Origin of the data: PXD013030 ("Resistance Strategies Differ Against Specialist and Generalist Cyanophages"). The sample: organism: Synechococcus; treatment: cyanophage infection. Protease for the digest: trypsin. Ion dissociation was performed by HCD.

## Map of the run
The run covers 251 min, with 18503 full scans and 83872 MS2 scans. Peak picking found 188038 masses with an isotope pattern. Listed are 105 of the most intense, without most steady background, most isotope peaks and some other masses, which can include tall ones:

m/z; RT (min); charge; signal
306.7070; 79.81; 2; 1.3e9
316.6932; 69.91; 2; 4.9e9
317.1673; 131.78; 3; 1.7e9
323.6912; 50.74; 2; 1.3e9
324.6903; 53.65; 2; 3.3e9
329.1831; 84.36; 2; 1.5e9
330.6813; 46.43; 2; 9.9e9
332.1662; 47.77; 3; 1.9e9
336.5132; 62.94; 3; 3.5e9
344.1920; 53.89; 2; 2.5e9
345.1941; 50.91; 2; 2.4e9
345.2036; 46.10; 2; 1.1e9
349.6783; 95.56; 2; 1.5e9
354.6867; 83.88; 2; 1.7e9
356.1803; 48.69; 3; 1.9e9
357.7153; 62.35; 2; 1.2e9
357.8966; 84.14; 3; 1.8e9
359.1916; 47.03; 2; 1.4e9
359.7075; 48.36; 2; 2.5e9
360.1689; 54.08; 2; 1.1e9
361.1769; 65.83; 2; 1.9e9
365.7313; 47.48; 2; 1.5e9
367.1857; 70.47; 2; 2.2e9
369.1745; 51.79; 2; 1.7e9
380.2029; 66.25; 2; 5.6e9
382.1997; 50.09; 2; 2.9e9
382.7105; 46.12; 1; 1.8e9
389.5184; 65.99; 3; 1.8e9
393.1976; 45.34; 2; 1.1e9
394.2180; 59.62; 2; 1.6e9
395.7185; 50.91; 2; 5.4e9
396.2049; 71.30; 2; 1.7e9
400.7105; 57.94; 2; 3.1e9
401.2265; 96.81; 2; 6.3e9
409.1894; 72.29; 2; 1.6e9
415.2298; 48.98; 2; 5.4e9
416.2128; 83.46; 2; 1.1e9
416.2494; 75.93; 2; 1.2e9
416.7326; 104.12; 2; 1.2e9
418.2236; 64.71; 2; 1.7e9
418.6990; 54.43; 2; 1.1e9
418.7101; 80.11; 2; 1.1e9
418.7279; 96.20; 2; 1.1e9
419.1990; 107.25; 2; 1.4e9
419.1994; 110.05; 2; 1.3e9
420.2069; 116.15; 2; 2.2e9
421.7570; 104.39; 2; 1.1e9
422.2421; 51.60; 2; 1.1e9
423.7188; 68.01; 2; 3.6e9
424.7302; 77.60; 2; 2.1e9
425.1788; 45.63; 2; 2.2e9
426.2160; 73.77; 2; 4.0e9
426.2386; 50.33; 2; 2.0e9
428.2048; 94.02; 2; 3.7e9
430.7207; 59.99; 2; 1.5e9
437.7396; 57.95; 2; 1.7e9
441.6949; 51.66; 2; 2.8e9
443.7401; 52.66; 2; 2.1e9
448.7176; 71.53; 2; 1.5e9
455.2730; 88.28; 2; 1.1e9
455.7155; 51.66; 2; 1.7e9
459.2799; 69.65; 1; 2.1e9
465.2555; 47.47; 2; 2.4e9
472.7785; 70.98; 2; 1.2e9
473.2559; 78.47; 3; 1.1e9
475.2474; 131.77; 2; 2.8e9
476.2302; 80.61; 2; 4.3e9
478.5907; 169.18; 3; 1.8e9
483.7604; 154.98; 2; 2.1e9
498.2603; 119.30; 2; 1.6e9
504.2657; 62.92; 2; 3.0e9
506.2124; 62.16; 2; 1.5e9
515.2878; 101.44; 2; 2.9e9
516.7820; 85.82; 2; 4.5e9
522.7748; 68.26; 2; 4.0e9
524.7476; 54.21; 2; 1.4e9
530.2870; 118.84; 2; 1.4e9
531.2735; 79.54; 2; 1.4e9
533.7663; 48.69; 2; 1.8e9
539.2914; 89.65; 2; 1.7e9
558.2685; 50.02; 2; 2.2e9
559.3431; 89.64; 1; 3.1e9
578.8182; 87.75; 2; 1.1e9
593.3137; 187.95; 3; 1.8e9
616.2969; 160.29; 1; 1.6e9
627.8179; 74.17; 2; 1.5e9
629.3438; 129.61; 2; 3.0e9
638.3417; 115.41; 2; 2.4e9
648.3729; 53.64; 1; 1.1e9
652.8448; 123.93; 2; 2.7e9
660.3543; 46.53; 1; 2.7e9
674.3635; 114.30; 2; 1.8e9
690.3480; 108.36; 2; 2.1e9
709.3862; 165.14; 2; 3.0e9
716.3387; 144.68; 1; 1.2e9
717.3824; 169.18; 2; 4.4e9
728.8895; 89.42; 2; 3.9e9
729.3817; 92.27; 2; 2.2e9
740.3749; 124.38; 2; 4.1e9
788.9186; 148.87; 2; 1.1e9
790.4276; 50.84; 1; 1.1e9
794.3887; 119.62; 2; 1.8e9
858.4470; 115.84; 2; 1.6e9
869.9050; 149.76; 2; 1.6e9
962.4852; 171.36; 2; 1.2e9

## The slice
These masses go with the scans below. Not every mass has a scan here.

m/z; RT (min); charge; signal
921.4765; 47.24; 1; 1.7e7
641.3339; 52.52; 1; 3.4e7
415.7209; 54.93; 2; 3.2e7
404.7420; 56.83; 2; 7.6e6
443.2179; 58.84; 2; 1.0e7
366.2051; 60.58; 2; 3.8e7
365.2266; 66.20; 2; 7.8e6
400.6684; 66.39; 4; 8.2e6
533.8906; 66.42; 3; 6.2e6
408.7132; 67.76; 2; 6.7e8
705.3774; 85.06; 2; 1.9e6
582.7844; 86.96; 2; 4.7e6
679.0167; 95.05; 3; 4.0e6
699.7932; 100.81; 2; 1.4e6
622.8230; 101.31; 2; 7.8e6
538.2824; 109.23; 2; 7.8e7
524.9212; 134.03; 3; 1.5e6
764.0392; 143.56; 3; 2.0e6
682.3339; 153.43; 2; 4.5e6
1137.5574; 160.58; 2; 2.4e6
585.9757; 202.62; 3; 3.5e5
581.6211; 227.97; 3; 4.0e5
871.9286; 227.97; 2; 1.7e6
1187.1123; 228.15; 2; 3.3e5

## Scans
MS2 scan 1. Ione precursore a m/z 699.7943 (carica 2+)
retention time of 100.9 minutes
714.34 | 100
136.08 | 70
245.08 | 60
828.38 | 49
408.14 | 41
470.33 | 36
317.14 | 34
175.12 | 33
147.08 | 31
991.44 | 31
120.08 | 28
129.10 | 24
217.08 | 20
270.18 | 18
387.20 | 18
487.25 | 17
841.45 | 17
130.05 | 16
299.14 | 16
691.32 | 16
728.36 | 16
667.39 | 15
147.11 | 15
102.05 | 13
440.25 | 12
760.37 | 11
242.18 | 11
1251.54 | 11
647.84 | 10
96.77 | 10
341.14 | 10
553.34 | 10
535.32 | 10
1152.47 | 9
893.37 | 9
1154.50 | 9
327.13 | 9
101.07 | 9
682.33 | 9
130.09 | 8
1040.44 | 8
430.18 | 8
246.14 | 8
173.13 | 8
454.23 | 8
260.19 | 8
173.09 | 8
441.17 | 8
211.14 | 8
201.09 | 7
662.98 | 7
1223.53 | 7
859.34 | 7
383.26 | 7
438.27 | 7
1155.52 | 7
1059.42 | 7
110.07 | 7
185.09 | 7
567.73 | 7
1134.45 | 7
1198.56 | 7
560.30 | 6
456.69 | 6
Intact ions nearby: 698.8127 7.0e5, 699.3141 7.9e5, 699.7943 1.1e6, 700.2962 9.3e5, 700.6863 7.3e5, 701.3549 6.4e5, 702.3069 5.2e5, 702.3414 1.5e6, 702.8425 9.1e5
Peptide candidates:
  DEYYNPETPDR (prob. 99%)
Fragment assignments: E immonium (102.05) | Y immonium (136.08) | y1 (175.12) | a2 (217.08) | b2 (245.08) | int. YY-28 (299.14) | int. YY (327.13) | int. NPE (341.14) | y3 (387.20) | b3 (408.14) | int. YYN (441.17) | y6 (714.34) | y7 (828.38) | y8 (991.44) | y9 (1154.50)

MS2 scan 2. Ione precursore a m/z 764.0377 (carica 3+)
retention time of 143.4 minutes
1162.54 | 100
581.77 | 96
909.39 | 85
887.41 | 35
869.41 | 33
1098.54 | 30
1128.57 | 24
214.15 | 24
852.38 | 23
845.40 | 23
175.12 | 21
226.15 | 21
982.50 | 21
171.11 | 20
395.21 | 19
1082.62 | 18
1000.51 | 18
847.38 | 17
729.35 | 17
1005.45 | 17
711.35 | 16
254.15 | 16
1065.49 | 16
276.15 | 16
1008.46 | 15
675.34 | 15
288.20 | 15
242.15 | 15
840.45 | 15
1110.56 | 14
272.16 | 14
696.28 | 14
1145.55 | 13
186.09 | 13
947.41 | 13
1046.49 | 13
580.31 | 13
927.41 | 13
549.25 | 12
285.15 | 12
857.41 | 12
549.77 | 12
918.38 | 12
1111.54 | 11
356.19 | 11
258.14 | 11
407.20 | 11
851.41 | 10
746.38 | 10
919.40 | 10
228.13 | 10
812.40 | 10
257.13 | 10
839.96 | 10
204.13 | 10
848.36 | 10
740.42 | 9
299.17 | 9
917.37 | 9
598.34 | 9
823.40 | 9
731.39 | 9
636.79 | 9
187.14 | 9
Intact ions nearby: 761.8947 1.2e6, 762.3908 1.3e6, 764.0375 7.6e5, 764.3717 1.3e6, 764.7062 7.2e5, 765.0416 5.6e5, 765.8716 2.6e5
Peptide candidates:
  LGTPSAAMTGIQPGVGGVM[+15.9949]TGDEK (prob. 99%)
Fragment assignments: b2 (171.11) | int. IQ-28 (214.15) | int. IQ (242.15) | b3-18 (254.15) | y2-18 (258.14) | b3 (272.16) | y2 (276.15) | int. GIQ (299.17) | y5 (549.25) | y12-64^2 (549.77) | b7-18 (580.31) | y12^2 (581.77) | y13-18^2 (636.79) | y6 (696.28) | b8-18 (711.35) | b8 (729.35) | b9-18 (812.40) | y9-64 (845.40) | y8 (852.38) | b10-18 (869.41) | y9 (909.39) | b11-18 (982.50) | b11 (1000.51) | y10 (1008.46) | y11 (1065.49) | y12-64 (1098.54) | b12-18 (1110.56) | b12-17 (1111.54) | b12 (1128.57) | prec^2 (1145.55) | y12 (1162.54)

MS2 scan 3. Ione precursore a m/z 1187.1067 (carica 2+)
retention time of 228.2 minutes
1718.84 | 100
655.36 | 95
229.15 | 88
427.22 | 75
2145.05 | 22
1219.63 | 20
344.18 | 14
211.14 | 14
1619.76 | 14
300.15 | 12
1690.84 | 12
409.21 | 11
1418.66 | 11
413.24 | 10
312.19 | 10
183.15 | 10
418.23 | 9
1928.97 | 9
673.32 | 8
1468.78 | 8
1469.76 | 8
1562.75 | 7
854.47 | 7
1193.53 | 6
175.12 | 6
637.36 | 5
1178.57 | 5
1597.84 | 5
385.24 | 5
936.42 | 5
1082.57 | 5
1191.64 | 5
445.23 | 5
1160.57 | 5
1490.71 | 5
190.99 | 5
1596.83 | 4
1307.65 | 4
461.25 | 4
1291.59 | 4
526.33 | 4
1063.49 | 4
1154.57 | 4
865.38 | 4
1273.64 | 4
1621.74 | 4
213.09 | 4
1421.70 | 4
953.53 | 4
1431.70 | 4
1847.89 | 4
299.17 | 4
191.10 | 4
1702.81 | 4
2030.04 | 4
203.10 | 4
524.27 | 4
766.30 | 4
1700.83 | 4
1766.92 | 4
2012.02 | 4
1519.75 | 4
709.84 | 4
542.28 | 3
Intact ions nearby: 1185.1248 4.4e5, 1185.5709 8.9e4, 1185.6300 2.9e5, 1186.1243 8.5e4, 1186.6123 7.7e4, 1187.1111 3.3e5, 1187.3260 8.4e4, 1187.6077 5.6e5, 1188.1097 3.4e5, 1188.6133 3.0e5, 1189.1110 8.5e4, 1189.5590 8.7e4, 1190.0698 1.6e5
Peptide candidates:
  LADLIEQAVEHPDMGVPLTDPI (prob. 99%)
Fragment assignments: y2-18 (211.14) | int. PD (213.09) | y2 (229.15) | int. QAV (299.17) | b3 (300.15) | int. PLT (312.19) | y3 (344.18) | a4 (385.24) | b4 (413.24) | y4-18 (427.22) | y4 (445.23) | int. PLTDP (524.27) | b5 (526.33) | b6 (655.36) | b8 (854.47) | b9 (953.53) | b10 (1082.57) | y11 (1154.57) | prec-17^2 (1178.57) | a11 (1191.64) | b11 (1219.63) | b13 (1431.70) | y14 (1519.75) | b14 (1562.75) | b15 (1619.76) | a16 (1690.84) | b16-18 (1700.83) | b16 (1718.84) | y17 (1847.89) | b18 (1928.97) | b19-18 (2012.02) | b19 (2030.04) | b20 (2145.05)

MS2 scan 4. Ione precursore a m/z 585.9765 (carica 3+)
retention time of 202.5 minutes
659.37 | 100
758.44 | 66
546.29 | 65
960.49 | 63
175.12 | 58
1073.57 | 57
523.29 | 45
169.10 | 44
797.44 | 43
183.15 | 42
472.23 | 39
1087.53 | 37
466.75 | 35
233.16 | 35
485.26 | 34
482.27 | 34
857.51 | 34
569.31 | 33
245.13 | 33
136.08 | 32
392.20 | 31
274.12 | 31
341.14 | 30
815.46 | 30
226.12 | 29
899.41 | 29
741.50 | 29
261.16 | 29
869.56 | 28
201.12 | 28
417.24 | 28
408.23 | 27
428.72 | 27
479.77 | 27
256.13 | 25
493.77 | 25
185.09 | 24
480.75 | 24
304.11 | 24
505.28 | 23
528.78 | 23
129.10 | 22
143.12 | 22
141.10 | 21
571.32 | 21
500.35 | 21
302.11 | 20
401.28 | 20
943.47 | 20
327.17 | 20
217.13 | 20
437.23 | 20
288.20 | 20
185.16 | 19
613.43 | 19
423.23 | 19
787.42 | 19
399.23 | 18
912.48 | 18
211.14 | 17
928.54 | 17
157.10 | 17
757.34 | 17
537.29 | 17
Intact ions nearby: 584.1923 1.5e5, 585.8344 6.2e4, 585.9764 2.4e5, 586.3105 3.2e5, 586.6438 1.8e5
Peptide candidates:
  TSDLPQDAAVVLELER (prob. 99%)
Fragment assignments: y1 (175.12) | b3 (304.11) | int. PQD (341.14) | y3 (417.24) | y4 (546.29) | y5 (659.37) | b7 (757.34) | y6 (758.44) | y7 (857.51) | b9 (899.41) | y8 (928.54)

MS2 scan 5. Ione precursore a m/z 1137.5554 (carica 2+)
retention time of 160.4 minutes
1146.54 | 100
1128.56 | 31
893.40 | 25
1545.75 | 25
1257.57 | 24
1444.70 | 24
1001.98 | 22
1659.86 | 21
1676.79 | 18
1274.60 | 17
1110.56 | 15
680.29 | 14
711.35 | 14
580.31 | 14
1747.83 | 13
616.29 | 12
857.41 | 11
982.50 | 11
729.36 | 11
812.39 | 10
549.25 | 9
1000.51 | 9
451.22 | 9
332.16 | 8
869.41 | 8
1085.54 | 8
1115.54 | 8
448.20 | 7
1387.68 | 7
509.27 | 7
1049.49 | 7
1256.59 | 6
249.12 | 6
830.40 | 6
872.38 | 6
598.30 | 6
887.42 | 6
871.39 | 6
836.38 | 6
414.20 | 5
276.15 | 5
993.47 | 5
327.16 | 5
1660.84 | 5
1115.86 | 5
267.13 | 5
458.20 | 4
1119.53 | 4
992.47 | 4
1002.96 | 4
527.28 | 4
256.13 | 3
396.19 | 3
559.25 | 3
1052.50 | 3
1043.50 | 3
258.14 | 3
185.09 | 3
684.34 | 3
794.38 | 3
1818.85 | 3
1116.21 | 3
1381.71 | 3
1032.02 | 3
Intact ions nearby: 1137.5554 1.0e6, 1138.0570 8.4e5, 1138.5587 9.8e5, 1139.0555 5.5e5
Relative to scan 2, this peptide measures about 16.00 Da lighter. Shared peaks include that scan's b8, b11, y2 and y5. Moved by the same mass: that scan's y6 to 680.29, y8 to 836.38, y9 to 893.40, y10 to 992.47, y11 to 1049.49.
Peptide candidates:
  LGTPSAAMTGIQPGVGGVMTGDEK (prob. 99%)
Fragment assignments: int. PS (185.09) | int. GTP (256.13) | y2-18 (258.14) | y2 (276.15) | int. PSAA (327.16) | y4 (448.20) | int. PSAAM (458.20) | b6-18 (509.27) | b6 (527.28) | y5 (549.25) | int. PSAAMT (559.25) | b7-18 (580.31) | y6 (680.29) | b8-18 (711.35) | b8 (729.36) | b9-18 (812.39) | b9 (830.40) | y8 (836.38) | b10-18 (869.41) | b10 (887.42) | y9 (893.40) | b11-18 (982.50) | y10 (992.47) | y21-17^2 (993.47) | b11 (1000.51) | y21^2 (1001.98) | y22-18^2 (1043.50) | y11 (1049.49) | y22^2 (1052.50) | b12-18 (1110.56) | y12 (1146.54) | y13-18 (1256.59) | y13-17 (1257.57) | y13 (1274.60) | b15 (1381.71) | y14 (1387.68) | y15 (1444.70) | y16 (1545.75) | y17 (1676.79) | y18 (1747.83) | y19 (1818.85)

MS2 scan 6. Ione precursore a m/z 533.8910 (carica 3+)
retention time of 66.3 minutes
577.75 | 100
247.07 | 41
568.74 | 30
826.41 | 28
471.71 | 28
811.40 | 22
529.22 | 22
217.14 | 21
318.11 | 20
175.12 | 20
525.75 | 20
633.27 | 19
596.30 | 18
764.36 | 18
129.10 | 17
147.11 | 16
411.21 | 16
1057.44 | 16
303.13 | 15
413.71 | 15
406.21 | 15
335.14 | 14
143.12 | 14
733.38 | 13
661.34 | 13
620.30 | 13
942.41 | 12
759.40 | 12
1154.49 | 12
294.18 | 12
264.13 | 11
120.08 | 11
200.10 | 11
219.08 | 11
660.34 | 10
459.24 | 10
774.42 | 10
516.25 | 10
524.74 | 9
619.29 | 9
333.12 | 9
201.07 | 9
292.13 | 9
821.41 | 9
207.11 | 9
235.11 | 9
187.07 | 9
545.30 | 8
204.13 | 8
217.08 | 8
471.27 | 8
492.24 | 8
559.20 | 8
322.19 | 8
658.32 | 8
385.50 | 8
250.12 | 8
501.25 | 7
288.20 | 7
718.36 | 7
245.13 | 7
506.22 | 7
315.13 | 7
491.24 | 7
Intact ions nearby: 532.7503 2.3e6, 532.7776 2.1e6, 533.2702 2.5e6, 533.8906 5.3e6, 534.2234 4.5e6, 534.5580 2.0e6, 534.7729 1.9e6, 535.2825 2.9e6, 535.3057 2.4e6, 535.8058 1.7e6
Peptide candidates:
  MDAQPN[+0.9840]GSSDHHFR (prob. 90%)
Fragment assignments: F immonium (120.08) | y1 (175.12) | int. DA (187.07) | int. AQ (200.10) | a2 (219.08) | b2 (247.07) | int. DAQ (315.13) | b3 (318.11) | y2 (322.19) | y3 (459.24) | y8^2 (471.71) | y9^2 (529.22) | int. PN[+0.9840]GSSD (559.20) | y10-18^2 (568.74) | y10^2 (577.75) | y4 (596.30) | y11-17^2 (633.27) | y8 (942.41) | y9 (1057.44) | y10 (1154.49)

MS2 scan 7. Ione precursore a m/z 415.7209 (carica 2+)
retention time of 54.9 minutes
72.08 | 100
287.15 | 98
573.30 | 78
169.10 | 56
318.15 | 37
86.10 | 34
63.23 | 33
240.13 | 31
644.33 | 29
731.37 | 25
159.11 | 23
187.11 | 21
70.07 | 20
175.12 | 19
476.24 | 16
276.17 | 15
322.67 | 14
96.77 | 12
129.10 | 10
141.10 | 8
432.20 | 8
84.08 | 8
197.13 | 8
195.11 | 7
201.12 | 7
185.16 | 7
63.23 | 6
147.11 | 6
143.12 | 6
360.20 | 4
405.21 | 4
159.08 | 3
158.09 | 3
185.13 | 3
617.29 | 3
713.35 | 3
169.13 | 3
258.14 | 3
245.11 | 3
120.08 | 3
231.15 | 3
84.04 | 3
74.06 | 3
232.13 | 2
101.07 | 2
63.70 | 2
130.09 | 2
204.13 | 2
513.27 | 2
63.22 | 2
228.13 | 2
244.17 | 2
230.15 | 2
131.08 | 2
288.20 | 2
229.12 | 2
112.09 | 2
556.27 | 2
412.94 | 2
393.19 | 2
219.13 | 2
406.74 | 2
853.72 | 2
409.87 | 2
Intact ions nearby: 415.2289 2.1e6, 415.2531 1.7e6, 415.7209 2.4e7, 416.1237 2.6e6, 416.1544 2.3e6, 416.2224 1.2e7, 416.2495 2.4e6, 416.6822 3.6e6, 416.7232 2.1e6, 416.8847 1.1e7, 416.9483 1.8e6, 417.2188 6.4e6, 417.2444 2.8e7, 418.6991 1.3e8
Peptide candidates:
  VSAPAETR (prob. 99%)
Fragment assignments: P immonium (70.07) | V immonium (72.08) | T immonium (74.06) | E-18 immonium (84.04) | R-17 immonium (112.09) | int. SA-28 (131.08) | y1-17 (158.09) | int. SA (159.08) | a2 (159.11) | b2-18 (169.10) | y1 (175.12) | b2 (187.11) | a3 (230.15) | b3-18 (240.13) | b3 (258.14) | y2 (276.17) | y5^2 (287.15) | y6^2 (322.67) | y3 (405.21) | y4 (476.24) | y5-17 (556.27) | y5 (573.30) | y6 (644.33) | y7-18 (713.35) | y7 (731.37)

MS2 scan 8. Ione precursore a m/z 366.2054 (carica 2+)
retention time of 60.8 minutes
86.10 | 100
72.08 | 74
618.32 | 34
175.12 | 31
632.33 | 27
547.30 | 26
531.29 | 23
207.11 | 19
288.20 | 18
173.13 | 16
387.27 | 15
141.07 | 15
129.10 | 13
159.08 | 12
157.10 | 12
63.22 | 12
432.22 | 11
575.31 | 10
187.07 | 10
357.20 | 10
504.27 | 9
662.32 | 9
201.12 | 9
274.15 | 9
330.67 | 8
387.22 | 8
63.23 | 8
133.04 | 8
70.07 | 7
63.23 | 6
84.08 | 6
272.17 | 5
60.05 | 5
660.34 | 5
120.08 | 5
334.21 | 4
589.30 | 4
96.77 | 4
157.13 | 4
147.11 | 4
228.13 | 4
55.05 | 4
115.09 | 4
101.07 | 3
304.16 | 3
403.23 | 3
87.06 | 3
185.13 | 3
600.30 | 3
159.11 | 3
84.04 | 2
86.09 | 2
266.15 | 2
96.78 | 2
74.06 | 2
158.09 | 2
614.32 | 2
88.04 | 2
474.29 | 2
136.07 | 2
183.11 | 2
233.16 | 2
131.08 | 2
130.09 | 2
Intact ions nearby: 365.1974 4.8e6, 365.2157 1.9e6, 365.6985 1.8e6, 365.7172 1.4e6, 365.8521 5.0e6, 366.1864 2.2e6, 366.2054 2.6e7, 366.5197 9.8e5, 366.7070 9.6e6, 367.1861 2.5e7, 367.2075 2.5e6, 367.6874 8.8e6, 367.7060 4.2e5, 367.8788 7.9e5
Peptide candidates:
  VGATLDR (prob. 95%)
Fragment assignments: V immonium (72.08) | T immonium (74.06) | L/I immonium (86.10) | D immonium (88.04) | a2 (129.10) | b2 (157.10) | y1-17 (158.09) | y1 (175.12) | b3 (228.13) | prec-18^2 (357.20) | y3 (403.23) | y4 (504.27) | y5 (575.31) | y6-18 (614.32) | y6 (632.33)

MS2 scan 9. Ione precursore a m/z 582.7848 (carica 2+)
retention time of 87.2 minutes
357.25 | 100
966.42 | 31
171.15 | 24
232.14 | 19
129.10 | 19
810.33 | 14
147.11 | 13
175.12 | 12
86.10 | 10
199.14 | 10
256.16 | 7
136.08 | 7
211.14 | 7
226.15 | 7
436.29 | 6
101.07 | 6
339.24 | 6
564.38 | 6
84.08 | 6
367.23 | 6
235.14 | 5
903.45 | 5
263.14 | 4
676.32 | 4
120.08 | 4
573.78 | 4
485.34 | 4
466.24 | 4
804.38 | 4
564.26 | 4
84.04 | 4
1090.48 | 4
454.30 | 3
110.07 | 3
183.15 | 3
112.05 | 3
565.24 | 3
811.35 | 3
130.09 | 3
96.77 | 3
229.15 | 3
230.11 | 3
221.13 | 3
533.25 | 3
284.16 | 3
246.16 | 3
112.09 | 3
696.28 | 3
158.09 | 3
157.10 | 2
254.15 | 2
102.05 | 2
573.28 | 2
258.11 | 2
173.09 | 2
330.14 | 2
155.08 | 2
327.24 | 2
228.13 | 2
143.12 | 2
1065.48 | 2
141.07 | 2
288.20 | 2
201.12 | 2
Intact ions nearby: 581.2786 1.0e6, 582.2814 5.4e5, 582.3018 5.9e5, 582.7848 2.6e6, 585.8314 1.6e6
Peptide candidates:
  VVGVNDDQYR (prob. 99%)
Fragment assignments: Q-17 immonium (84.04) | Q immonium (101.07) | R-17 immonium (112.09) | Y immonium (136.08) | y1-17 (158.09) | a2 (171.15) | y1 (175.12) | b2 (199.14) | b3 (256.16) | y3 (466.24) | y9^2 (533.25) | prec-18^2 (573.78) | y5 (696.28) | y6 (810.33) | y8 (966.42) | y9 (1065.48)

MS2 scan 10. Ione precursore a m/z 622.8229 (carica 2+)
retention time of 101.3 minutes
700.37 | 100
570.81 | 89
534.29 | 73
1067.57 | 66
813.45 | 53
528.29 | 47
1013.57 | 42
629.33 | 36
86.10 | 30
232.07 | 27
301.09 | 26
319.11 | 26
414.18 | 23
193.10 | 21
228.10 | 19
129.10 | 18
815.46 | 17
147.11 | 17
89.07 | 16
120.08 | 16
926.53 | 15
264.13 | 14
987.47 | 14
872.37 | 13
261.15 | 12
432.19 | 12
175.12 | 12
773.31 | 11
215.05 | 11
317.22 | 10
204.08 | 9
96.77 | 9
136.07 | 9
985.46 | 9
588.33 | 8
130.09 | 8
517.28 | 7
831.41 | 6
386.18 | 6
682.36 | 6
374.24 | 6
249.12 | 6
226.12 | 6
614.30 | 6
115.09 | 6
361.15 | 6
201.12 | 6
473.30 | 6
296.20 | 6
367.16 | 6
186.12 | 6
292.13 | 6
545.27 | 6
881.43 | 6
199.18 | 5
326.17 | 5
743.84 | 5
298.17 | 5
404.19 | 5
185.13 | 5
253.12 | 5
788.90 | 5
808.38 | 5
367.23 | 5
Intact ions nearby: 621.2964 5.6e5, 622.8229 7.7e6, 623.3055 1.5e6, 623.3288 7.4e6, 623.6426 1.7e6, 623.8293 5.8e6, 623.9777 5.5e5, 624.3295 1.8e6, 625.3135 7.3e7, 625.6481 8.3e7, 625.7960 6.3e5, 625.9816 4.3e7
Peptide candidates:
  AC[+57.0215]SLIATPAGQR (prob. 99%)
Fragment assignments: L/I immonium (86.10) | y1 (175.12) | int. IA (185.13) | int. SL (201.12) | a2 (204.08) | int. PAG (226.12) | b2 (232.07) | b3-18 (301.09) | b3 (319.11) | int. C[+57.0215]SL (361.15) | a4 (404.19) | b4-18 (414.18) | b4 (432.19) | y5 (528.29) | b5 (545.27) | y6 (629.33) | y7-18 (682.36) | y7 (700.37) | y8 (813.45) | y9 (926.53) | y10 (1013.57)

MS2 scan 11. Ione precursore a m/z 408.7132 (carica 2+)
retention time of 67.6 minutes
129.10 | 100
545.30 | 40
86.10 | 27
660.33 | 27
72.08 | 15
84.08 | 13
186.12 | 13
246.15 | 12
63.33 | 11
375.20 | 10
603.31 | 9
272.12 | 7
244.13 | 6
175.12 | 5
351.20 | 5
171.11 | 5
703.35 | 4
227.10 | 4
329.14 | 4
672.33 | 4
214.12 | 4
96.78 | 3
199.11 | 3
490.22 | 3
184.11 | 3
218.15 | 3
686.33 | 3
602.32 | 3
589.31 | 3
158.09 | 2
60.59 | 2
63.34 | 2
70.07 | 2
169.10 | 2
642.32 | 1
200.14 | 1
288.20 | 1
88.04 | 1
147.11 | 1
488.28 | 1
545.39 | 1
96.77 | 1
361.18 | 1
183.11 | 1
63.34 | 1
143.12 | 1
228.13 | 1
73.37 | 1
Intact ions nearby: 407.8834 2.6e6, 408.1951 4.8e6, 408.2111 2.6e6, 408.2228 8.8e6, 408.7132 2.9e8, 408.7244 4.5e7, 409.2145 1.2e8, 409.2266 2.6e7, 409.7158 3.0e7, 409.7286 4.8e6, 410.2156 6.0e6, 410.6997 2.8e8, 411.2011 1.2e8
Peptide candidates:
  VDNLEAR (prob. 80%)
Fragment assignments: V immonium (72.08) | L/I immonium (86.10) | D immonium (88.04) | y1-17 (158.09) | y1 (175.12) | y2 (246.15) | b3 (329.14) | y3 (375.20) | y4 (488.28) | y5 (602.32)

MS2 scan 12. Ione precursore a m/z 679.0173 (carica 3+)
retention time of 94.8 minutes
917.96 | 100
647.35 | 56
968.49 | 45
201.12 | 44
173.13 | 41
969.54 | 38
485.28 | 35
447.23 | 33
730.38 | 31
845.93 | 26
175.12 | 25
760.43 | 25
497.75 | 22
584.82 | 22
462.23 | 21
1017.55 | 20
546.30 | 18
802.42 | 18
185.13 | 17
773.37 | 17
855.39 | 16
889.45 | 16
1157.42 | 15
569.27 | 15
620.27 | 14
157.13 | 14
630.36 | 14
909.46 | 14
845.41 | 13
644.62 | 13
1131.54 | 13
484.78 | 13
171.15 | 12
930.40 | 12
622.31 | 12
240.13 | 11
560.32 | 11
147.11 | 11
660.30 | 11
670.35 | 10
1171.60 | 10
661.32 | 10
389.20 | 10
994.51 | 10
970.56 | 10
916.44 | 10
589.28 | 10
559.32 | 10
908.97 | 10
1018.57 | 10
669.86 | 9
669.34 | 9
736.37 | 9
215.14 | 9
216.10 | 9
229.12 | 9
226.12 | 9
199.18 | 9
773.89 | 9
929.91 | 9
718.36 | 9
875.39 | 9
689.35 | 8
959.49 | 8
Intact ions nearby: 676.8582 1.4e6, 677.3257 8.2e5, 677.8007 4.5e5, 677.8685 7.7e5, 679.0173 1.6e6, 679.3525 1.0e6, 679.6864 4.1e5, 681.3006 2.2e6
Peptide candidates:
  VTGSSGNTEKGSLITVSGGARG (prob. 90%)
Fragment assignments: a2 (173.13) | b2 (201.12) | b3-18 (240.13) | y17^2 (802.42) | y18^2 (845.93) | y19^2 (889.45) | y20^2 (917.96) | y21-18^2 (959.49) | y21^2 (968.49)
Likely co-fragmented peptide: LINTADPSTGVGGR (2+, m/z 679.36): y1 (175.12) | y6 (546.30) | y8 (730.38) | y9 (845.41) | y10 (916.44) | y12 (1131.54)

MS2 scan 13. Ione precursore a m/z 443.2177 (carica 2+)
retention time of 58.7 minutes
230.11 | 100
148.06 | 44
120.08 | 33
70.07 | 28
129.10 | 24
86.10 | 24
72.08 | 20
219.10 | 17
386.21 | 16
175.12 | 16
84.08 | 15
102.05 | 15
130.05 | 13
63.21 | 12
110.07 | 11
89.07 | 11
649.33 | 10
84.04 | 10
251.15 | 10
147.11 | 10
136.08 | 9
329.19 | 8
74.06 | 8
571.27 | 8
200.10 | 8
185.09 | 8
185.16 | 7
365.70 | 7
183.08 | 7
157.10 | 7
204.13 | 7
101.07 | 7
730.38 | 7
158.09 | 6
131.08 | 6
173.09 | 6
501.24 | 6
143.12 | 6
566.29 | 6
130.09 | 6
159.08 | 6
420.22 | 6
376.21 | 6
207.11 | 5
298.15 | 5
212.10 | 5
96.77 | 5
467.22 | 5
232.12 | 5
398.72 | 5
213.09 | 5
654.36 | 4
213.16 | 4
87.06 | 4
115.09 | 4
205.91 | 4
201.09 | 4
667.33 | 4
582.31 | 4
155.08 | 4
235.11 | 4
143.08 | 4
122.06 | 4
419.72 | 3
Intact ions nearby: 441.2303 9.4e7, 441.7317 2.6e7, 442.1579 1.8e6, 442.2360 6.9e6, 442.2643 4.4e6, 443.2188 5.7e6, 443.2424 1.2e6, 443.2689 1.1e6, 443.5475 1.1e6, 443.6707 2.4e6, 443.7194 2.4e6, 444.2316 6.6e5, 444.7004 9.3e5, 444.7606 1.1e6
Peptide candidates:
  LHSEVTAE (prob. 98%)
Fragment assignments: V immonium (72.08) | T immonium (74.06) | E-18 immonium (84.04) | L/I immonium (86.10) | E immonium (102.05) | H immonium (110.07) | y1-18 (130.05) | y1 (148.06) | y2-18 (201.09) | y2 (219.10) | b2 (251.15) | b4 (467.22) | b5 (566.29) | b6-18 (649.33) | b6 (667.33)

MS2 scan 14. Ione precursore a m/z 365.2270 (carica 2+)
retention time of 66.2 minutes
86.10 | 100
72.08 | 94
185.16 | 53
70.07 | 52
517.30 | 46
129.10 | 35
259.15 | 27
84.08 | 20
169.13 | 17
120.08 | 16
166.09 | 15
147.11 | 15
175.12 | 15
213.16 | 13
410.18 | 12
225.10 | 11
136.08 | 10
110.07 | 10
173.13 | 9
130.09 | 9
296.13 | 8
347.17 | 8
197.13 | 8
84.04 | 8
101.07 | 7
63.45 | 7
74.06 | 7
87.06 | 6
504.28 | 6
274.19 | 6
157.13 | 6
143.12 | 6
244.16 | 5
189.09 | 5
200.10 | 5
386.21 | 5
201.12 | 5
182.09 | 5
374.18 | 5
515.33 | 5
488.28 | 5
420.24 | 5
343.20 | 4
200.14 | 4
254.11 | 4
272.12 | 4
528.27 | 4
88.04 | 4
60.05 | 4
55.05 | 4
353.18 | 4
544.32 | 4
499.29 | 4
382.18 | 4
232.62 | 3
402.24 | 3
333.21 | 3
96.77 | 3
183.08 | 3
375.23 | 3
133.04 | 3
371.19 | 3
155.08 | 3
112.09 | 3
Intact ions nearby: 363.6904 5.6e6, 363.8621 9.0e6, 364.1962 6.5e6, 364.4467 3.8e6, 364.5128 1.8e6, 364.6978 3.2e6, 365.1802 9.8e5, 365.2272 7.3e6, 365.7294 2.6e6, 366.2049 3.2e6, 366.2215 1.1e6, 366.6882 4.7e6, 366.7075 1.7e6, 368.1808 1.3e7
Peptide candidates:
  VLPSSVK (prob. 95%)
Fragment assignments: S immonium (60.05) | P immonium (70.07) | V immonium (72.08) | K-17 immonium (84.08) | L/I immonium (86.10) | y1-18 (129.10) | y1-17 (130.09) | y1 (147.11) | a2 (185.16) | b2 (213.16) | int. PSS-18 (254.11) | y5^2 (259.15) | int. PSS (272.12) | y3 (333.21) | int. PSSV (371.19) | y4 (420.24) | y5-18 (499.29) | y5 (517.30)

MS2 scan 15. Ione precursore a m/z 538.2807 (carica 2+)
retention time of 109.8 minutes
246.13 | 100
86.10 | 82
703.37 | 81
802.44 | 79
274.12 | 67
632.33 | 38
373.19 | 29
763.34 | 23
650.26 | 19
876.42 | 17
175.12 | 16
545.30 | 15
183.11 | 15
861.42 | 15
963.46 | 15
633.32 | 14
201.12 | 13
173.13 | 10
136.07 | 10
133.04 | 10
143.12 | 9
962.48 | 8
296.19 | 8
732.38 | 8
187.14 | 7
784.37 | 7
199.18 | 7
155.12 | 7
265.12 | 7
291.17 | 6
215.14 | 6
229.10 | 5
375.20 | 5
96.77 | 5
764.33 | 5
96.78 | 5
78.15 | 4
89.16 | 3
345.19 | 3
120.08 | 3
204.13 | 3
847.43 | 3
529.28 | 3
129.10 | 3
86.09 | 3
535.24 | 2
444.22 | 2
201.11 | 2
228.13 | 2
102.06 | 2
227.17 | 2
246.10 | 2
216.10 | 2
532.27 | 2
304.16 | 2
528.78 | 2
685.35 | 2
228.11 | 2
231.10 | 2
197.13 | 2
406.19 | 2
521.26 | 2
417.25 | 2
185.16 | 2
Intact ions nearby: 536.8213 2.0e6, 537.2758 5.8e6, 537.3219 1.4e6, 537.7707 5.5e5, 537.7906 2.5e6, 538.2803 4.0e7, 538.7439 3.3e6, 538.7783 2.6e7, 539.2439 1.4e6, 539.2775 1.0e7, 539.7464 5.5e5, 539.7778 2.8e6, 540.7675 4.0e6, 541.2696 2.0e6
Peptide candidates:
  C[+57.0215]LVASGLAER (prob. 99%)
Fragment assignments: L/I immonium (86.10) | E immonium (102.06) | a1 (133.04) | y1 (175.12) | int. ASG (216.10) | a2 (246.13) | b2 (274.12) | y2 (304.16) | a3 (345.19) | b3 (373.19) | y3 (375.20) | b4 (444.22) | prec-18^2 (529.28) | y5 (545.30) | y6 (632.33) | y7-18 (685.35) | y7 (703.37) | y8 (802.44)
Likely co-fragmented peptide: LSIIDEDGSK (2+, m/z 538.78): b2 (201.12) | y3 (291.17) | y4 (406.19) | y5 (535.24) | y6 (650.26) | y7 (763.34) | y8 (876.42) | y9 (963.46)

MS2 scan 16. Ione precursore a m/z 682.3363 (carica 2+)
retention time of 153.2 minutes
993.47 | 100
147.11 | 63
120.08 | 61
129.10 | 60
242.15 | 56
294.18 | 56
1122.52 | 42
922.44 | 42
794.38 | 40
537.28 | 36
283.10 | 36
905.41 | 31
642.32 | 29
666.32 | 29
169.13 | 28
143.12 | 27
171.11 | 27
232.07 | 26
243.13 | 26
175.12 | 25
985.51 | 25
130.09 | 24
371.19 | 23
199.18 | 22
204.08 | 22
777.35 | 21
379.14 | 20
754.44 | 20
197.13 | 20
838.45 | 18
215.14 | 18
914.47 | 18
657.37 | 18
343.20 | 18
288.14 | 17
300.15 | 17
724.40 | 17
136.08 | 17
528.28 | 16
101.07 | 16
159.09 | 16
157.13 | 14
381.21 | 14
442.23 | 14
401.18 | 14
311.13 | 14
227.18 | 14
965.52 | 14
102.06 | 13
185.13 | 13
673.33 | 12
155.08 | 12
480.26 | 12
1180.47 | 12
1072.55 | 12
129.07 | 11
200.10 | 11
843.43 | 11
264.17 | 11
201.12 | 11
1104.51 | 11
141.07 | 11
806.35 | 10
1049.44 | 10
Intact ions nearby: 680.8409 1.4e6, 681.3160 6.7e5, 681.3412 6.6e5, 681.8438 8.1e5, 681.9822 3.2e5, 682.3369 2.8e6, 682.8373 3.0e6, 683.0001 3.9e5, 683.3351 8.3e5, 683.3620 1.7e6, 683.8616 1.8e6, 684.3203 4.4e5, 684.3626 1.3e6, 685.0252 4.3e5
Peptide candidates:
  AGLEAQQEGWFK (prob. 99%)
Fragment assignments: a2 (101.07) | E immonium (102.06) | F immonium (120.08) | b2 (129.07) | y1-18 (129.10) | y1-17 (130.09) | int. GL-28 (143.12) | y1 (147.11) | W immonium (159.09) | int. GL (171.11) | int. AQ (200.10) | int. LE-28 (215.14) | b3 (242.15) | int. LE (243.13) | y2 (294.18) | int. GLE (300.15) | a4 (343.20) | b4 (371.19) | b5 (442.23) | y3 (480.26) | y4 (537.28) | y5 (666.32) | prec-18^2 (673.33) | y6-17 (777.35) | y6 (794.38) | y7-17 (905.41) | y7 (922.44) | y8 (993.47) | y9-18 (1104.51) | y9 (1122.52)

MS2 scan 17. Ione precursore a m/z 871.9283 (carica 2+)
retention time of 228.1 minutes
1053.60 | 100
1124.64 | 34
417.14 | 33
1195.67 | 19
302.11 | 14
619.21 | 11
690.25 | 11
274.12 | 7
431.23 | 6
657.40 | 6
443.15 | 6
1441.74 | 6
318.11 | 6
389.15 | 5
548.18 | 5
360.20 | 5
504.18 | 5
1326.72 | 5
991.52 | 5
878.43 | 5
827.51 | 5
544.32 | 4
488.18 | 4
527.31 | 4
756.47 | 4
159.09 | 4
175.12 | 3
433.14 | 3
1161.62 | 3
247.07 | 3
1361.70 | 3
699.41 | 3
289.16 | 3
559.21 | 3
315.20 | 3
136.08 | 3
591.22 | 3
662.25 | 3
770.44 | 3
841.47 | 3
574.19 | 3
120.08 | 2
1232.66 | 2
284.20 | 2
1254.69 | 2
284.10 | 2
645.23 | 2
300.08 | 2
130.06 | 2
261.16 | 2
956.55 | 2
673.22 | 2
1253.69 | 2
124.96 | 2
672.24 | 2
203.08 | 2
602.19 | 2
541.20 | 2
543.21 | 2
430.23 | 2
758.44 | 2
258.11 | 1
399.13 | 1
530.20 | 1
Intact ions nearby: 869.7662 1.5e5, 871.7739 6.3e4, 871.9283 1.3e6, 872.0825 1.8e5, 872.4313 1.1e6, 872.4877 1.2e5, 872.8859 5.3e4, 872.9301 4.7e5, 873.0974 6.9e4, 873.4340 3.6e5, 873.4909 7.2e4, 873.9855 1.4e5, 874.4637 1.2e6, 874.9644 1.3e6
Peptide candidates:
  DWDMAAPEAVLLAAGGR (prob. 99%)
Fragment assignments: W immonium (159.09) | y1 (175.12) | int. MA (203.08) | int. DM (247.07) | a2 (274.12) | b2-18 (284.10) | y3 (289.16) | b2 (302.11) | int. DMA (318.11) | y4 (360.20) | a3 (389.15) | b3-18 (399.13) | b3 (417.14) | y5 (431.23) | y11^2 (527.31) | y6 (544.32) | b4 (548.18) | a5 (591.22) | b5 (619.21) | y7 (657.40) | b6-18 (672.24) | b6 (690.25) | y8 (756.47) | y9 (827.51) | y10 (956.55) | y11 (1053.60) | y12 (1124.64) | y13 (1195.67) | y14 (1326.72) | y15 (1441.74)
Likely co-fragmented peptide: VALVEAGIIGMTVSEVR (2+, m/z 872.49): b3 (284.20) | y8 (878.43) | y9 (991.52) | y11 (1161.62) | y12 (1232.66) | y13 (1361.70)

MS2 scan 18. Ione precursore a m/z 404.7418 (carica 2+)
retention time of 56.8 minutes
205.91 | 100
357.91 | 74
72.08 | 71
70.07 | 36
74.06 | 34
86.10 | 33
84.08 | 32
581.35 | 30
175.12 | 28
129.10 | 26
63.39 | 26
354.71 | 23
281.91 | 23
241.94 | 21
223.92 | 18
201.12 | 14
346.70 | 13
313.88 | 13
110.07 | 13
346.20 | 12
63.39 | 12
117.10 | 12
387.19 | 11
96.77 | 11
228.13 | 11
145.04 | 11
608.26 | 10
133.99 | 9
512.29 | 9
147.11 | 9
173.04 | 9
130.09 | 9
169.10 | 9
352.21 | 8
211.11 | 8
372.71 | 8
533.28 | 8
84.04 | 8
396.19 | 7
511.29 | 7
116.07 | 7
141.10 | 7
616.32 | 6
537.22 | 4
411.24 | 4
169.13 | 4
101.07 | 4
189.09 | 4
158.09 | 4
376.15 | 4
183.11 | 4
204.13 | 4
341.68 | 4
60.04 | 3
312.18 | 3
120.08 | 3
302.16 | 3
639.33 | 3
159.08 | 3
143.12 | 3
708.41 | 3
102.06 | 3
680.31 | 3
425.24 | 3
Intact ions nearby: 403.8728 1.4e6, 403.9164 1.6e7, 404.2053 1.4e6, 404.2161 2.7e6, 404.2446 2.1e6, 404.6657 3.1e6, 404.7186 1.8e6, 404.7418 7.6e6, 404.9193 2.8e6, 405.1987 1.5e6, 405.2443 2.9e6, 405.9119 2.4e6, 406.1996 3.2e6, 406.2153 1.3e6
Peptide candidates:
  VQGLVHR (prob. 90%)
Fragment assignments: V immonium (72.08) | Q-17 immonium (84.04) | L/I immonium (86.10) | Q immonium (101.07) | H immonium (110.07) | y1-17 (158.09) | y1 (175.12) | b2-17 (211.11) | b2 (228.13) | y2 (312.18) | y6-17^2 (346.70) | y3 (411.24) | y5 (581.35)

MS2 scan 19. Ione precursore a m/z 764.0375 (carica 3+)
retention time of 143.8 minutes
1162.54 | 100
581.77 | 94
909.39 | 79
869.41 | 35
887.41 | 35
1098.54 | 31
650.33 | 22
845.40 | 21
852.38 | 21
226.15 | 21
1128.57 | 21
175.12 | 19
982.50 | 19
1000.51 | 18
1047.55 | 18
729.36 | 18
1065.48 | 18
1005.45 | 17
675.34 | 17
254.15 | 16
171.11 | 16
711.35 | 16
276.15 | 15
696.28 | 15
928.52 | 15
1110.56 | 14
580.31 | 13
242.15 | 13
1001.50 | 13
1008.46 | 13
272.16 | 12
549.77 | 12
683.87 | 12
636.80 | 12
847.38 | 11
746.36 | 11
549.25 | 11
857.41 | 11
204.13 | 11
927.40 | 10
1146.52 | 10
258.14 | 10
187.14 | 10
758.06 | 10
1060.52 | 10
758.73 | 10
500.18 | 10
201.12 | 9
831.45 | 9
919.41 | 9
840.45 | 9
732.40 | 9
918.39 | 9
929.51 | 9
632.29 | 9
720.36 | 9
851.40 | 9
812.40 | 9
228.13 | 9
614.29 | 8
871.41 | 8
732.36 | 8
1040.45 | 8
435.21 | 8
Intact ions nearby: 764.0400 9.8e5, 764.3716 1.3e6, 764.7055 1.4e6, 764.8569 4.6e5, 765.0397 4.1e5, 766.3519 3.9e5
The same precursor as scan 2 and at about the same time. Shared peaks include scan 2's y5, y6, y8, y9, y10, y11, y12 and y12^2.
Peptide candidates:
  LGTPSAAMTGIQPGVGGVM[+15.9949]TGDEK (prob. 99%)
Fragment assignments: b2 (171.11) | int. IQ (242.15) | b3-18 (254.15) | y2-18 (258.14) | b3 (272.16) | y2 (276.15) | y5 (549.25) | y12-64^2 (549.77) | b7-18 (580.31) | y12^2 (581.77) | y6-64 (632.29) | y13-18^2 (636.80) | y6 (696.28) | b8-18 (711.35) | b8 (729.36) | b9-18 (812.40) | y9-64 (845.40) | y8 (852.38) | b10-18 (869.41) | b10 (887.41) | y9 (909.39) | b11-18 (982.50) | b11 (1000.51) | y10 (1008.46) | y11 (1065.48) | y12-64 (1098.54) | b12-18 (1110.56) | b12 (1128.57) | y12 (1162.54)

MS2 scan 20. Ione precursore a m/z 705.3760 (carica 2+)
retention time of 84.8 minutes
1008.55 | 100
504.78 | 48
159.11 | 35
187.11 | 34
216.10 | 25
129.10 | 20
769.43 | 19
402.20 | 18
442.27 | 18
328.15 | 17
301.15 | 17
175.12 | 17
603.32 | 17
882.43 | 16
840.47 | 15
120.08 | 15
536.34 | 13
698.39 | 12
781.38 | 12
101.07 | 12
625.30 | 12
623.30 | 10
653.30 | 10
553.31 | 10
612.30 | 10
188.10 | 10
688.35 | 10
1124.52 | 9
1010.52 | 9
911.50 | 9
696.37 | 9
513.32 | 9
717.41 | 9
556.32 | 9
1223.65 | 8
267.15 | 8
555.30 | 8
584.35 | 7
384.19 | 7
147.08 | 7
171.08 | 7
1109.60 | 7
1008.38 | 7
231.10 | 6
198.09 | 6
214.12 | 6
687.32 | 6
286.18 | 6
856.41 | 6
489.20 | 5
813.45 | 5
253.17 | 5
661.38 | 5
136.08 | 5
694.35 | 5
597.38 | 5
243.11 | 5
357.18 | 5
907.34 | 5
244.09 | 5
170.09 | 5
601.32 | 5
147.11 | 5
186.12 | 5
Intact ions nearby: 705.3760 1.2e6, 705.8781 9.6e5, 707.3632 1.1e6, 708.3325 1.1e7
Peptide candidates:
  SVNTPAAANAAPVAR (prob. 99%)
Fragment assignments: a2 (159.11) | y1 (175.12) | int. VN-28 (186.12) | b2 (187.11) | int. NT-28 (188.10) | int. NT-18 (198.09) | int. VN (214.12) | int. NT (216.10) | b3 (301.15) | b4-18 (384.19) | b4 (402.20) | y4 (442.27) | y11^2 (504.78) | y5 (513.32) | y12^2 (555.30) | y6 (584.35) | y13-18^2 (603.32) | b8-18 (694.35) | prec-18^2 (696.37) | y7 (698.39) | y8 (769.43) | y9 (840.47) | y10 (911.50) | y11 (1008.55) | y12 (1109.60) | y13 (1223.65)

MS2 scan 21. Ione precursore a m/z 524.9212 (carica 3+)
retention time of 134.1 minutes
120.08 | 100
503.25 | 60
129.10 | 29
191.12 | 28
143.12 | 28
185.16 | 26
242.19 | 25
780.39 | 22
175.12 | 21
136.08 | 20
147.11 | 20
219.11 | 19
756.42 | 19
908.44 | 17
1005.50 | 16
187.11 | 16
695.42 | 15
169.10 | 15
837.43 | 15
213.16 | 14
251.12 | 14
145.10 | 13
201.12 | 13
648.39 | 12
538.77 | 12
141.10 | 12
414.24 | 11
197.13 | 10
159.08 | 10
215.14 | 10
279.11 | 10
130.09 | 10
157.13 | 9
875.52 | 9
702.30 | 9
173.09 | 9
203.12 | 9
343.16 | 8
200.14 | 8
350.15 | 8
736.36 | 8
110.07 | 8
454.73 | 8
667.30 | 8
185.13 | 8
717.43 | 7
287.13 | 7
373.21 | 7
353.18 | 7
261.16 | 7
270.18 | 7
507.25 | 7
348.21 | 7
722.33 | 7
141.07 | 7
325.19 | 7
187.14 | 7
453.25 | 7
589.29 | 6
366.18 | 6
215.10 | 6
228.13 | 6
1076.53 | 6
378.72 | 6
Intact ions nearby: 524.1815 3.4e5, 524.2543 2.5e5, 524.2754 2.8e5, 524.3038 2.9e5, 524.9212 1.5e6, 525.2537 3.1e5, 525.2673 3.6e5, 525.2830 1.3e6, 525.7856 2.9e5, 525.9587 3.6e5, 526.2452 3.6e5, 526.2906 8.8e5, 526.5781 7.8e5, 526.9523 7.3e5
Peptide candidates:
  FAFMAPPAHTEPEK (prob. 99%)
Fragment assignments: H immonium (110.07) | F immonium (120.08) | y1-18 (129.10) | y1-17 (130.09) | y1 (147.11) | y3^2 (187.11) | a2 (191.12) | b2 (219.11) | int. AFM (350.15) | b3 (366.18) | y3 (373.21) | y8^2 (454.73) | y9^2 (503.25) | y10^2 (538.77) | y8 (908.44) | y9 (1005.50) | y10 (1076.53)

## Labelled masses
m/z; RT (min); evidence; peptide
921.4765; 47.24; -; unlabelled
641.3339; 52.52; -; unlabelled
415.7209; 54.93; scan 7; VSAPAETR
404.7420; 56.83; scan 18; VQGLVHR
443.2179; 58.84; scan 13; LHSEVTAE
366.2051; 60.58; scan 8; VGATLDR
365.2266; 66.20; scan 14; VLPSSVK
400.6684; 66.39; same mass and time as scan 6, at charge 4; MDAQPN[+0.9840]GSSDHHFR
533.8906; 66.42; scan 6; MDAQPN[+0.9840]GSSDHHFR
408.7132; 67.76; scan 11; VDNLEAR (uncertain)
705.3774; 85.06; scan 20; SVNTPAAANAAPVAR
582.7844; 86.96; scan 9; VVGVNDDQYR
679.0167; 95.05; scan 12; VTGSSGNTEKGSLITVSGGARG
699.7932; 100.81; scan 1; DEYYNPETPDR
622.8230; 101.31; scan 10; AC[+57.0215]SLIATPAGQR
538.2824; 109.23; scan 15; C[+57.0215]LVASGLAER
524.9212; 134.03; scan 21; FAFMAPPAHTEPEK
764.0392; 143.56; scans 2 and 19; LGTPSAAMTGIQPGVGGVM[+15.9949]TGDEK
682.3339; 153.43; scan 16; AGLEAQQEGWFK
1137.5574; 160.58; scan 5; LGTPSAAMTGIQPGVGGVMTGDEK
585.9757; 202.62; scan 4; TSDLPQDAAVVLELER
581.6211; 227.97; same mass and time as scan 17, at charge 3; DWDMAAPEAVLLAAGGR
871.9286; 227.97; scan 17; DWDMAAPEAVLLAAGGR
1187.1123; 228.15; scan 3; LADLIEQAVEHPDMGVPLTDPI